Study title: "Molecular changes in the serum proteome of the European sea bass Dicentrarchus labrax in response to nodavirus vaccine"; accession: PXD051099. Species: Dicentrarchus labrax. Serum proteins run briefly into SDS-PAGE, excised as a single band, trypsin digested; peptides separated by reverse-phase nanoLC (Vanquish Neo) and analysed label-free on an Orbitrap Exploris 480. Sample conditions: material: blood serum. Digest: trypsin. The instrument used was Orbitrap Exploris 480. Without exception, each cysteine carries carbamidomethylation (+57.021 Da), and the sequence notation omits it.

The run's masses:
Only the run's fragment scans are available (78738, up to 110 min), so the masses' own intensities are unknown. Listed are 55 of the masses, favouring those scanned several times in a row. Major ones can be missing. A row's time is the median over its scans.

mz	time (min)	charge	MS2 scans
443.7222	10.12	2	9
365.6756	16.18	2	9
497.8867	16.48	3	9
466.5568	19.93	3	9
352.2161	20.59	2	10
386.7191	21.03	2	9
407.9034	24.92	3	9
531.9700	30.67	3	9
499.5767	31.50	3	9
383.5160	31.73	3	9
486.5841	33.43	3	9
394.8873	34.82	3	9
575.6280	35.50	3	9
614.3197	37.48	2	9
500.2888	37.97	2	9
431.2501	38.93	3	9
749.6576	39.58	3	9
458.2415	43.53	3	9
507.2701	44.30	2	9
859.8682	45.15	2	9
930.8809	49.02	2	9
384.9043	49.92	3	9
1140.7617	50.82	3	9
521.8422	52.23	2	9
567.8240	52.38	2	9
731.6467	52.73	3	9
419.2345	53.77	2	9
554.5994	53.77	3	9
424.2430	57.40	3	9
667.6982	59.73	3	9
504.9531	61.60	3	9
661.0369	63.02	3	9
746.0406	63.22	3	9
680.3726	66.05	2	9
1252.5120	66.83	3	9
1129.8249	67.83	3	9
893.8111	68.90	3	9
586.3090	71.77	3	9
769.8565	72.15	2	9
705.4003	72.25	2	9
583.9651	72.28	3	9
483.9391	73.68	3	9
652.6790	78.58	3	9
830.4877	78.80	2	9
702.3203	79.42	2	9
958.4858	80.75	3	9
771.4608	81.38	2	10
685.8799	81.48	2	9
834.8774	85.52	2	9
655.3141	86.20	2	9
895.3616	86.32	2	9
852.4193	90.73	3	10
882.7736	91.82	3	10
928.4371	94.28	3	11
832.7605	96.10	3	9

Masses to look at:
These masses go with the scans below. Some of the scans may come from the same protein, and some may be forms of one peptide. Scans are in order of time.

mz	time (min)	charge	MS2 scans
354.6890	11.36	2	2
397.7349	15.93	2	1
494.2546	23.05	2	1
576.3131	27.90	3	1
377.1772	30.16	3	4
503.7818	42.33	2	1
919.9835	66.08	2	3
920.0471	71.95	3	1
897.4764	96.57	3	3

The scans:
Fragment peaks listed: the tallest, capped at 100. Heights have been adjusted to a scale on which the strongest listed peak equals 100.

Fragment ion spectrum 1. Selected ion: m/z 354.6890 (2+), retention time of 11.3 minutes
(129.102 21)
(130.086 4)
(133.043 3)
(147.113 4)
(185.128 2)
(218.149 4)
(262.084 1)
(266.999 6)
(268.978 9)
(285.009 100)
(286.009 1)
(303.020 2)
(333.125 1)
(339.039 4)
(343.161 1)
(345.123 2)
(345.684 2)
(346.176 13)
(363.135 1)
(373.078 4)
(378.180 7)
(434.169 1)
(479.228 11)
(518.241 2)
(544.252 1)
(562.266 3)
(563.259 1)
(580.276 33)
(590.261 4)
Assignments: nothing assigned
Proposed peptide: not identified

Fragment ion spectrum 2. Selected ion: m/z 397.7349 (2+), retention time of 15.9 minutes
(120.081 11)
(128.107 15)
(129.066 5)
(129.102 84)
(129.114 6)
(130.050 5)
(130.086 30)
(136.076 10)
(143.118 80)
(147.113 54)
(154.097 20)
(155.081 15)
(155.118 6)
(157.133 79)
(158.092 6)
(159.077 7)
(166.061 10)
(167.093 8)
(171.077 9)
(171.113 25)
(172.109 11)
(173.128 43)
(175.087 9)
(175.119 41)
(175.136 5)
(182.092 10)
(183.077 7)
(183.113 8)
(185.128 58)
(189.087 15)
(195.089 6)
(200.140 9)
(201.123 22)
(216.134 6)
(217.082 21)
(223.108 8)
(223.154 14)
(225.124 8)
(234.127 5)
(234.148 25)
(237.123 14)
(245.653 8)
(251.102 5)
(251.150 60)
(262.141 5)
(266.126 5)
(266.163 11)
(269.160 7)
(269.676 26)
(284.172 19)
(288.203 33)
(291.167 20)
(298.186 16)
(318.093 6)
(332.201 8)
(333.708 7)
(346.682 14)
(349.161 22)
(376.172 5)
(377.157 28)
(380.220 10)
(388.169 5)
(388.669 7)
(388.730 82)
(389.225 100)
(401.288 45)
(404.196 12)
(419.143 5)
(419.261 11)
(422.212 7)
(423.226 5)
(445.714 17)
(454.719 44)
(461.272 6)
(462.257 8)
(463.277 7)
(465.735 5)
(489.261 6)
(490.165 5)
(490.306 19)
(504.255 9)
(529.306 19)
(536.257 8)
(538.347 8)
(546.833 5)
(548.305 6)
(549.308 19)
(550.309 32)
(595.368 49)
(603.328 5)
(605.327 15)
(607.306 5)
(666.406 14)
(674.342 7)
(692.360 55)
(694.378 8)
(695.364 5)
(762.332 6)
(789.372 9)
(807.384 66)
Assignments:
mz,ion
175.119,y1 +R
288.203,y2 +L
401.288,y3 +I
538.347,y4 +H
269.676,y4²⁺
595.368,y5 +G
298.186,y5²⁺
666.406,y6 +A
333.708,y6²⁺
158.092,y1-NH3
182.092,b2-H2O
183.077,b2-NH3
376.172,b4-H2O
377.157,b4-NH3
489.261,b5-H2O
603.328,b6-NH3
172.109,a2
388.730,precursor-H2O²⁺
389.225,precursor-NH3²⁺
266.126,int AGH
129.114,R immonium
Proposed peptide: QAGHILR (secure)
Protein: Sushi domain-containing protein (A0A8P4G8V0)
Apparently also in the isolation window: LAVTDSDAKGSK (3+, m/z 397.88): y1 147.113, b2 185.128, y3 291.167, y4 419.261, y6 605.327, y7 692.360, y8 807.384

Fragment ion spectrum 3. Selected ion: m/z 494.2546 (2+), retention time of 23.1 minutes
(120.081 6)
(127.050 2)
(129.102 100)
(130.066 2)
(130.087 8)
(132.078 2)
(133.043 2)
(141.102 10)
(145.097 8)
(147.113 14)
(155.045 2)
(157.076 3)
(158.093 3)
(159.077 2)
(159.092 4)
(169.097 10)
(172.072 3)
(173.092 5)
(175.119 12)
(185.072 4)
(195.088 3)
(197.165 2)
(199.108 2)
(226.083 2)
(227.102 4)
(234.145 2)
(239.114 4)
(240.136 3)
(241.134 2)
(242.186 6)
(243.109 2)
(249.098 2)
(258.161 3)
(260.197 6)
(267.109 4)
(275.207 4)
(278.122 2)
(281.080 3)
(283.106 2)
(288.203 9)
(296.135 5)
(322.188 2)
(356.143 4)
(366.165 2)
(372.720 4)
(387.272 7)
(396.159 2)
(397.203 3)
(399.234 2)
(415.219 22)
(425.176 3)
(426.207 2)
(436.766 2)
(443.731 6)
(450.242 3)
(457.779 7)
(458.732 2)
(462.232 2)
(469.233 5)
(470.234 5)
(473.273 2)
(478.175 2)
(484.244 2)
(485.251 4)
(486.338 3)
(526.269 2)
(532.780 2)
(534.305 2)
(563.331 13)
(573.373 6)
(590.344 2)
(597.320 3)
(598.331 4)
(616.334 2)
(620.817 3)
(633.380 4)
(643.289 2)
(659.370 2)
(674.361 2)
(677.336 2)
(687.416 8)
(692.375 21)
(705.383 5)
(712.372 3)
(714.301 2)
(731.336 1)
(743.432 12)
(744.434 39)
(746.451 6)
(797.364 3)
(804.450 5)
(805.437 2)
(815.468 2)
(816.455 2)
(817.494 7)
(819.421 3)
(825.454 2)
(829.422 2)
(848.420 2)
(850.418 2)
Assignments:
mz,ion
175.119,y1 +R
322.188,y2 +F
450.242,y3 +Q
563.331,y4 +L
692.375,y5 +E
415.219,y6²⁺ +H
443.731,y7²⁺ +G
159.077,b2 +TG
296.135,b3 +H
425.176,b4 +E
158.093,y1-NH3
674.361,y5-H2O
278.122,b3-H2O
485.251,precursor-H2O²⁺
120.081,F immonium
Proposed peptide: TGHELQFR (secure)
Protein: Sushi domain-containing protein (A0A8P4G8V0)
Apparently also in the isolation window: APAIVCVKK (2+, m/z 493.30): y1 147.113, b2 169.097, b3 240.136, y2 275.207, y4 534.305, y5 633.380, y7 817.494

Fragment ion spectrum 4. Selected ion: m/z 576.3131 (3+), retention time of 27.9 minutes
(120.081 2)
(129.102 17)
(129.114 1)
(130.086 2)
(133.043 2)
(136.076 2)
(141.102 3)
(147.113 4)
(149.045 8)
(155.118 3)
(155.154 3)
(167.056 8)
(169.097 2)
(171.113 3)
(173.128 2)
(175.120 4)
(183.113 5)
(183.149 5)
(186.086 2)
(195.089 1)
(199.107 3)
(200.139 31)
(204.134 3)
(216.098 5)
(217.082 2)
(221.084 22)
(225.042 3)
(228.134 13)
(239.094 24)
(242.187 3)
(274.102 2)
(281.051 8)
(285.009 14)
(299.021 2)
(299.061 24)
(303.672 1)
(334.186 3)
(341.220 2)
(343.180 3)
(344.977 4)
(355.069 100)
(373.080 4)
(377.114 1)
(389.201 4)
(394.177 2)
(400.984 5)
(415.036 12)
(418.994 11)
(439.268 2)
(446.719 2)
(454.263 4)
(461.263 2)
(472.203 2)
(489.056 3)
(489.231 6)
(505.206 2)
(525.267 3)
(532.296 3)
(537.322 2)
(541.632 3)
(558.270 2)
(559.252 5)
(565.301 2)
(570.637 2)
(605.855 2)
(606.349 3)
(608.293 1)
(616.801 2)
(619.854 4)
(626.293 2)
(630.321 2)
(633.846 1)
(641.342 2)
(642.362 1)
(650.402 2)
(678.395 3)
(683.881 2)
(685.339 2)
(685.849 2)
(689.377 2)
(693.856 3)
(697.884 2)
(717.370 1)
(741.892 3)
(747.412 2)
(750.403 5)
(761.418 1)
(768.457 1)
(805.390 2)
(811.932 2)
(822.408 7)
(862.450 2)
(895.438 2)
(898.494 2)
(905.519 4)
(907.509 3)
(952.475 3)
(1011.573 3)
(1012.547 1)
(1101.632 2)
Assignments:
mz,ion
489.231,y5
626.293,y6 +H
822.408,y8 +PV
693.856,y13²⁺
750.403,y14²⁺ +I
228.134,b2 +NI
341.220,b3 +I
768.457,b7
905.519,b8 +H
1101.632,b10 +PV
619.854,b11²⁺ +H
747.412,b14²⁺ +PTG
216.098,y2-H2O
217.082,y2-NH3
274.102,y3-NH3
472.203,y5-NH3
805.390,y8-NH3
685.339,y13-NH3²⁺
741.892,y14-NH3²⁺
200.139,a2
570.637,precursor-NH3³⁺
Proposed peptide: NIIKLEGHPVHPTGQS (probable)
Protein: Cofilin 1 (non-muscle), like (cfl1l, A0A8P4KJX5)

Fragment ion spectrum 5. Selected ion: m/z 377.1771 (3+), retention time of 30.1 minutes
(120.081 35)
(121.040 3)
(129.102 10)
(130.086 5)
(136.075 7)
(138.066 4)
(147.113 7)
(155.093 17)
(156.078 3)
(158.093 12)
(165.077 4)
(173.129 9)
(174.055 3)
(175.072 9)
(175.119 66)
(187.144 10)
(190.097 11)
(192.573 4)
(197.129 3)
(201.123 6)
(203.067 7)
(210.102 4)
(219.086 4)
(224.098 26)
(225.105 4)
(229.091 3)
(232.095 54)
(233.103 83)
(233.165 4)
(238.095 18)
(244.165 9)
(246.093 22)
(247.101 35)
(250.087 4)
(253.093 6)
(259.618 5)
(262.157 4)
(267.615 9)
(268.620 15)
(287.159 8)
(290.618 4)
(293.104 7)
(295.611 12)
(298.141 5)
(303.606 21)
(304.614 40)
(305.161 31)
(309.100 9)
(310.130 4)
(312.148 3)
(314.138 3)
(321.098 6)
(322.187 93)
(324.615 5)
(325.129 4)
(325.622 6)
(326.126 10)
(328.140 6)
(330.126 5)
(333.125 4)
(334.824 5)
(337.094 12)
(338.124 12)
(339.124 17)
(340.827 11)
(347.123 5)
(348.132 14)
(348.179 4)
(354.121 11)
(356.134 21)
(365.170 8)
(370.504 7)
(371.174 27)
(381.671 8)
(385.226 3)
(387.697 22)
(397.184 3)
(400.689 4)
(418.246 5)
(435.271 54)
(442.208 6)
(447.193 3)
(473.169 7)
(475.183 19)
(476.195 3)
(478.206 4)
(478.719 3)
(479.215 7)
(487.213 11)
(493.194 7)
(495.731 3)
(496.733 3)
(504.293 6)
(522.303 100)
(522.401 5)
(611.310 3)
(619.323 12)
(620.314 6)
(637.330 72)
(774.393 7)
Assignments:
mz,ion
175.119,y1 +R
435.271,y3 +FL
522.303,y4 +S
637.330,y5 +D
493.194,b4
158.093,y1-NH3
418.246,y3-NH3
504.293,y4-H2O
619.323,y5-H2O
475.183,b4-H2O
371.174,precursor-H2O³⁺
120.081,F immonium
136.075,Y immonium
Proposed peptide: VDYDDSFLR (favoured); or VDYDDSLFR (outside chance)
Two adjacent residues could be the other way round.
Protein: Ig-like domain-containing protein (lsr, A0A8C4DDS2), if the peptide is right

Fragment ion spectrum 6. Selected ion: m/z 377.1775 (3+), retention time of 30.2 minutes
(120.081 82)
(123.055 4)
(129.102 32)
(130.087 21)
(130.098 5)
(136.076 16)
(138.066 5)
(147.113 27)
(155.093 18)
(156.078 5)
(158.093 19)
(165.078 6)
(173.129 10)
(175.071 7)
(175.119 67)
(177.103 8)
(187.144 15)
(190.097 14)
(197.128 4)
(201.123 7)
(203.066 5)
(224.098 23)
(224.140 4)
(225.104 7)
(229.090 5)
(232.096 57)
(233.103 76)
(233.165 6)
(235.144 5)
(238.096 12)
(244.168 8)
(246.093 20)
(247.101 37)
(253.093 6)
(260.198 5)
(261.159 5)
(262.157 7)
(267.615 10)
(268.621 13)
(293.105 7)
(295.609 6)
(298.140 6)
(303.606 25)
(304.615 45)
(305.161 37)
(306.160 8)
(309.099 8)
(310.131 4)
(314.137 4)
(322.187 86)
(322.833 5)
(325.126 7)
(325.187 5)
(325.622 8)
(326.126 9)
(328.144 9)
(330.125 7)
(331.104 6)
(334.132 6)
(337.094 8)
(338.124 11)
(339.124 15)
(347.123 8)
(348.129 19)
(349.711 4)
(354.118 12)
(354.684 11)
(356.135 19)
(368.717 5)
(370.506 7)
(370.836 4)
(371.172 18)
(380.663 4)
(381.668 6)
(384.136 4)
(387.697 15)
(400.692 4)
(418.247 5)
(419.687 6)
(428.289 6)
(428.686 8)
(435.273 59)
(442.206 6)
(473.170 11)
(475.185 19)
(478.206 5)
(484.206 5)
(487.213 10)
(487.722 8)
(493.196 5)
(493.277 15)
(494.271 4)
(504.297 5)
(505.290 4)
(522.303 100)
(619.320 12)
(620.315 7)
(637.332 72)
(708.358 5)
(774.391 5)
Assignments:
mz,ion
175.119,y1 +R
435.273,y3 +FL
522.303,y4 +S
637.332,y5 +D
493.196,b4
158.093,y1-NH3
418.247,y3-NH3
504.297,y4-H2O
619.320,y5-H2O
475.185,b4-H2O
371.172,precursor-H2O³⁺
120.081,F immonium
136.076,Y immonium
Proposed peptide: VDYDDSFLR (probable)
Protein: Ig-like domain-containing protein (lsr, A0A8C4DDS2)

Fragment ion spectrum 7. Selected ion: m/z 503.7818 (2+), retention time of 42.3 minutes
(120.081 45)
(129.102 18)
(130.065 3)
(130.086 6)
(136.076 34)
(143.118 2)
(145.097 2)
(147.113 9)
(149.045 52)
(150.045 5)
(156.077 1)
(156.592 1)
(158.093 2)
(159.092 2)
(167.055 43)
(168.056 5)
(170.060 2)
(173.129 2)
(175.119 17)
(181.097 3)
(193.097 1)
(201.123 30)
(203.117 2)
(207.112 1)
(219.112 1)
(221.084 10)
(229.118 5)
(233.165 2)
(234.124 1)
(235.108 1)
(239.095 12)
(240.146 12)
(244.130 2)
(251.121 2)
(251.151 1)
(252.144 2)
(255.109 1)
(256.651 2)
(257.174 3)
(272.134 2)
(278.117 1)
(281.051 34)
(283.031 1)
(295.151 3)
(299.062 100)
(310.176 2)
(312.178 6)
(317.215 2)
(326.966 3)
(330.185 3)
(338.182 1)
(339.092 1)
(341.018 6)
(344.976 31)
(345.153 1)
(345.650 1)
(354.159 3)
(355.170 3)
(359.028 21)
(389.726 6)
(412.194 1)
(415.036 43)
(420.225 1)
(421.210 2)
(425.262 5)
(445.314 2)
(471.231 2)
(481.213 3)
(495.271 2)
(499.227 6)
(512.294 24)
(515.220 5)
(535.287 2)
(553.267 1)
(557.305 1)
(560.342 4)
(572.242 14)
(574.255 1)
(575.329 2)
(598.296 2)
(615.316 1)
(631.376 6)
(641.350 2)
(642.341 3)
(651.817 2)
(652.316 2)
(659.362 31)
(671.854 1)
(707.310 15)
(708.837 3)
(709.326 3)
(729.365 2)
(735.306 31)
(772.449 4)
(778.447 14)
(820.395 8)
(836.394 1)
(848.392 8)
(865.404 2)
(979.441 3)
Assignments:
mz,ion
147.113,y1 +K
317.215,y3 +LG
445.314,y4 +K
560.342,y5 +D
631.376,y6 +A
778.447,y7 +F
389.726,y7²⁺
229.118,b2 +DI
129.102,y1-H2O
130.086,y1-NH3
201.123,a2
495.271,precursor-NH3²⁺
120.081,F immonium
Proposed peptide: DIFADKLGK (secure)
Protein: Cofilin 1 (non-muscle), like (cfl1l, A0A8P4KJX5)

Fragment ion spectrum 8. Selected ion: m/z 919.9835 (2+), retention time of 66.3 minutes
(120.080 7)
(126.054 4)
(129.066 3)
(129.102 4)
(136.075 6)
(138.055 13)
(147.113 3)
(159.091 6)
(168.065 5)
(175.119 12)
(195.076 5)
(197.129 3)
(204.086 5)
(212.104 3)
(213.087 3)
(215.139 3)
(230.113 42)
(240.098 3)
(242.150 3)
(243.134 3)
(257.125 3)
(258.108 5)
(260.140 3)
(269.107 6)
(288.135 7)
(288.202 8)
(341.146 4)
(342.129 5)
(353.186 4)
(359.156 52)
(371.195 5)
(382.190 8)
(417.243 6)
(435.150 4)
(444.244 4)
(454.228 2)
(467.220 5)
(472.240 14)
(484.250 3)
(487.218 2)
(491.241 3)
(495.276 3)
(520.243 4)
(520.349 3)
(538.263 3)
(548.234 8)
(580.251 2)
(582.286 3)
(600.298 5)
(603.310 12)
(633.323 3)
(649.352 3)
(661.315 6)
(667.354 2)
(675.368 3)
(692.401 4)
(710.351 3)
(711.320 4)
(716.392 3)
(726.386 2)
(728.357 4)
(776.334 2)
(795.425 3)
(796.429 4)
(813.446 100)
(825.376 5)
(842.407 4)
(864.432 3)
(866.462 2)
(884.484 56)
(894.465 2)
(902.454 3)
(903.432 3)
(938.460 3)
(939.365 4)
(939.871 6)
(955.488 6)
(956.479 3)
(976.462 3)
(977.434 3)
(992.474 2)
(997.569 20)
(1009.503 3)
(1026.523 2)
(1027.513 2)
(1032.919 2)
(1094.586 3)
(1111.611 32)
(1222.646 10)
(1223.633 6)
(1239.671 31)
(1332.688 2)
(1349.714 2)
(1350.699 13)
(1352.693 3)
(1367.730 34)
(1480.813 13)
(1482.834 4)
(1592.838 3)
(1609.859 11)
Assignments:
mz,ion
175.119,y1 +R
288.202,y2 +L
417.243,y3 +E
603.310,y5 +GE
716.392,y6 +L
813.446,y7 +P
884.484,y8 +A
997.569,y9 +L
1111.611,y10 +N
1239.671,y11 +Q
1367.730,y12 +Q
1480.813,y13 +I
1609.859,y14 +E
230.113,b2 +TQ
359.156,b3 +E
472.240,b4 +I
600.298,b5 +Q
728.357,b6 +Q
842.407,b7 +N
955.488,b8 +L
1026.523,b9 +A
1094.586,y10-NH3
1222.646,y11-NH3
1349.714,y12-H2O
1350.699,y12-NH3
675.368,y12-H2O²⁺
1592.838,y14-NH3
212.104,b2-H2O
213.087,b2-NH3
341.146,b3-H2O
342.129,b3-NH3
454.228,b4-H2O
582.286,b5-H2O
710.351,b6-H2O
825.376,b7-NH3
938.460,b8-NH3
1009.503,b9-NH3
444.244,a4
215.139,int EI-CO
240.098,int QE-H2O
242.150,int IQ
243.134,int EI
257.125,int QQ
258.108,int QE
371.195,int QEI
484.250,int IQQN
Proposed peptide: TQEIQQNLAPLGEELR (secure)
Protein: Apolipoprotein A-IV (A0A8P4G643)

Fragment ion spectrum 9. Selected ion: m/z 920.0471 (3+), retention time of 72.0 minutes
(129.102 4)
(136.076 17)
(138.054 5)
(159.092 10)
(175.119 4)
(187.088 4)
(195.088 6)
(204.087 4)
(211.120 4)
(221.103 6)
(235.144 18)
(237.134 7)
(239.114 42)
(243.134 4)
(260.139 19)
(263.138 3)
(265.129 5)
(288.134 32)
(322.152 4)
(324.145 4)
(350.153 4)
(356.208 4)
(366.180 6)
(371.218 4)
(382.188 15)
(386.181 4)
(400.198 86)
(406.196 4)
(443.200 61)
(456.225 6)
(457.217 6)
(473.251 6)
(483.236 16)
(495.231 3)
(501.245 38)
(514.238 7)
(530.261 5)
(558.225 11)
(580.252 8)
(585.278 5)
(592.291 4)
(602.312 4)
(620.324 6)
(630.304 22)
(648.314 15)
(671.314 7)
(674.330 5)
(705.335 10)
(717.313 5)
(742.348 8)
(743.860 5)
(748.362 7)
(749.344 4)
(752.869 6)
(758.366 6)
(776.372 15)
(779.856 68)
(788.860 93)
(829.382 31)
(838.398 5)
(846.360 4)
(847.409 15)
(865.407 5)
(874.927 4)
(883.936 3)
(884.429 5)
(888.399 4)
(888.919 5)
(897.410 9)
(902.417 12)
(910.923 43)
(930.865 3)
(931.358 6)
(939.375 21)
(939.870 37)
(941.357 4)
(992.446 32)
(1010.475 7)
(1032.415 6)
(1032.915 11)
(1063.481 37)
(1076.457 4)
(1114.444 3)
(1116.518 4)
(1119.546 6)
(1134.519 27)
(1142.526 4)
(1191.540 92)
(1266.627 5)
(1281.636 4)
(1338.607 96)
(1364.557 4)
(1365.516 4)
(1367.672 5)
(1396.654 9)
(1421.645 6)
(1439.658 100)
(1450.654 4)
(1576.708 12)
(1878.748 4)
Assignments: nothing assigned
Proposed peptide: none found

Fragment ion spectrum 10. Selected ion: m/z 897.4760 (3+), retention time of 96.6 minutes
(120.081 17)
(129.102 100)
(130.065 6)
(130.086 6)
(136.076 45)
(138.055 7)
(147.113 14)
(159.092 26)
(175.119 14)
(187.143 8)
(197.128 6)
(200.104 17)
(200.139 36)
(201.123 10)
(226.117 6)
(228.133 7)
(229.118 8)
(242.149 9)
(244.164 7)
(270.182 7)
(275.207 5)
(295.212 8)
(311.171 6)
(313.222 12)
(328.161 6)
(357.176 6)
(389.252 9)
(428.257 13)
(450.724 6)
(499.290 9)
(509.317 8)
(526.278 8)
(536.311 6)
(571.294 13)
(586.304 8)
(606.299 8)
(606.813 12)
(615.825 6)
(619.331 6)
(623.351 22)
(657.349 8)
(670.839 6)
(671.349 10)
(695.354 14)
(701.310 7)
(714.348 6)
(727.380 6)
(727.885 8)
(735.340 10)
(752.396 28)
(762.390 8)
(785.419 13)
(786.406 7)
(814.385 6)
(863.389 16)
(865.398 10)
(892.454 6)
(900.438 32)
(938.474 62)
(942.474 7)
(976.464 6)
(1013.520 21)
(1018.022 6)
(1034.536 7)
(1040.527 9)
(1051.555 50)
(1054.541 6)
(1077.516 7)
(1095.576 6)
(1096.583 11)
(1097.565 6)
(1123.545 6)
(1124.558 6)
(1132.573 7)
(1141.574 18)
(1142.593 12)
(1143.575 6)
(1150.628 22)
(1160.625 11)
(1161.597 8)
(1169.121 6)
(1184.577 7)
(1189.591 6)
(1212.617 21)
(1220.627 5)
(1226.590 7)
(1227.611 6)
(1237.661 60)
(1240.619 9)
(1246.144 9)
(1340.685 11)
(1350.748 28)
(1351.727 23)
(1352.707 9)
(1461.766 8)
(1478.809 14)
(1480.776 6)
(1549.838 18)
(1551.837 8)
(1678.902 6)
Assignments:
mz,ion
147.113,y1 +K
275.207,y2 +K
389.252,y3 +N
536.311,y4 +F
623.351,y5 +S
752.396,y6 +E
938.474,y7 +W
1051.555,y8 +L
526.278,y8²⁺
1150.628,y9 +V
1237.661,y10 +S
619.331,y10²⁺
1350.748,y11 +L
1478.809,y12 +Q
1549.838,y13 +A
1096.583,y19²⁺
1189.591,y21²⁺ +DA
1246.144,y22²⁺ +L
200.139,b2 +AK
313.222,b3 +L
428.257,b4 +D
499.290,b5 +A
657.349,b7 +SA
785.419,b8 +Q
900.438,b9 +D
450.724,b9²⁺
1013.520,b10 +L
1141.574,b11 +Q
571.294,b11²⁺
1212.617,b12 +A
606.813,b12²⁺
1340.685,b13 +Q
670.839,b13²⁺
727.380,b14²⁺ +L
1034.536,b19²⁺
129.102,y1-H2O
130.086,y1-NH3
1220.627,y10-NH3
1461.766,y12-NH3
295.212,b3-H2O
1124.558,b11-NH3
762.390,b15-NH3²⁺
1142.593,b21-H2O²⁺
200.104,int AQ
201.123,int LS
229.118,int LD
242.149,int LQ
328.161,int QAQ
357.176,int QDL
120.081,F immonium
159.092,W immonium
727.885,b14²⁺+i
Proposed peptide: AKLDASAQDLQAQLSVLWESFNKK (secure)
Protein: Apolipoprotein A-IV (A0A8P4G643)

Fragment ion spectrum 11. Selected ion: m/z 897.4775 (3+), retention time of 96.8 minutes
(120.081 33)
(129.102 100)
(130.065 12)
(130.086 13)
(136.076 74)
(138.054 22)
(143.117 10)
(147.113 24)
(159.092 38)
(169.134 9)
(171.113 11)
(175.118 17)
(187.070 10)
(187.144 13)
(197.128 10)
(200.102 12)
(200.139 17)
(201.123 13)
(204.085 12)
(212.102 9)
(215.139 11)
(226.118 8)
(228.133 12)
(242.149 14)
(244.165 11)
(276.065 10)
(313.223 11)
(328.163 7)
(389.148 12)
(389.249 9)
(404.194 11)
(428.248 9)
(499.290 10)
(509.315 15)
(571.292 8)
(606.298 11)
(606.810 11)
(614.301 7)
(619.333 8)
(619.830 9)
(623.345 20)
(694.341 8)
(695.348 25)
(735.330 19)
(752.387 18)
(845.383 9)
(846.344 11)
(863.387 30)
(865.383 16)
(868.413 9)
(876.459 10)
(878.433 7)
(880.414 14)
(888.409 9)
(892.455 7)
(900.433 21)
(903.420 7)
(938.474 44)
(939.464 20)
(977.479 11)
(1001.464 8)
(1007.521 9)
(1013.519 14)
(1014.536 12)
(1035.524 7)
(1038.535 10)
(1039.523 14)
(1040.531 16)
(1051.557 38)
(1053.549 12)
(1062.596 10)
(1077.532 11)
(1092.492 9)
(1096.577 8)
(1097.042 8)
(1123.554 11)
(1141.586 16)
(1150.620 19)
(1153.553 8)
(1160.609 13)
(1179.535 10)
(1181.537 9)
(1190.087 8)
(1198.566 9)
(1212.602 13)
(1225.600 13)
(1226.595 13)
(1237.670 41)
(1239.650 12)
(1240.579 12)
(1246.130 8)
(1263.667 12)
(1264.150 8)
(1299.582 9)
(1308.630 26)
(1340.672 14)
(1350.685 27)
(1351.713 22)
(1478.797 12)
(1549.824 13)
Same precursor as scan 10 and at about the same time. Recurring here: scan 10's y8, y9, y10, y10²⁺, y12, y13, y19²⁺ and y22²⁺.
Assignments:
mz,ion
147.113,y1 +K
389.249,y3 +NK
623.345,y5 +SF
752.387,y6 +E
938.474,y7 +W
1051.557,y8 +L
1150.620,y9 +V
1237.670,y10 +S
619.333,y10²⁺
1478.797,y12 +QL
1549.824,y13 +A
1096.577,y19²⁺
1246.130,y22²⁺ +LDA
200.139,b2 +AK
313.223,b3 +L
428.248,b4 +D
499.290,b5 +A
900.433,b9
1013.519,b10 +L
1141.586,b11 +Q
571.292,b11²⁺
1212.602,b12 +A
606.810,b12²⁺
1340.672,b13 +Q
129.102,y1-H2O
130.086,y1-NH3
1123.554,b11-H2O
1263.667,b23-H2O²⁺
1264.150,b23-NH3²⁺
120.081,F immonium
159.092,W immonium
619.830,y10²⁺+i
Proposed peptide: AKLDASAQDLQAQLSVLWESFNKK (secure)
Protein: Apolipoprotein A-IV (A0A8P4G643)

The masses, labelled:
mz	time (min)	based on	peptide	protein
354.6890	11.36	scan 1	unknown	-
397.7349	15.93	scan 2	QAGHILR	Sushi domain-containing protein (A0A8P4G8V0)
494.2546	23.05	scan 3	TGHELQFR	Sushi domain-containing protein (A0A8P4G8V0)
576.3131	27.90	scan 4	NIIKLEGHPVHPTGQS	cfl1l
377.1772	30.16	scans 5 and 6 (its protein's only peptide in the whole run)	VDYDDSFLR	lsr (rests on one peptide)
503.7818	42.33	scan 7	DIFADKLGK	cfl1l
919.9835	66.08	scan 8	TQEIQQNLAPLGEELR	Apolipoprotein A-IV (A0A8P4G643)
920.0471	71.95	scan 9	unknown	-
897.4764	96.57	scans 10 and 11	AKLDASAQDLQAQLSVLWESFNKK	Apolipoprotein A-IV (A0A8P4G643)

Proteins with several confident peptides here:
- Scans 2 and 3: 2 peptides of Sushi domain-containing protein (A0A8P4G8V0). These scans cover residues 86-93 and 156-162 of its 252 residues.
- Scans 4 and 7: 2 peptides of Cofilin 1 (non-muscle), like (cfl1l, A0A8P4KJX5). These scans cover residues 140-164 of its 164 residues.
- Scans 8, 10 and 11: 2 peptides of Apolipoprotein A-IV (A0A8P4G643). These scans cover residues 196-235 of its 237 residues.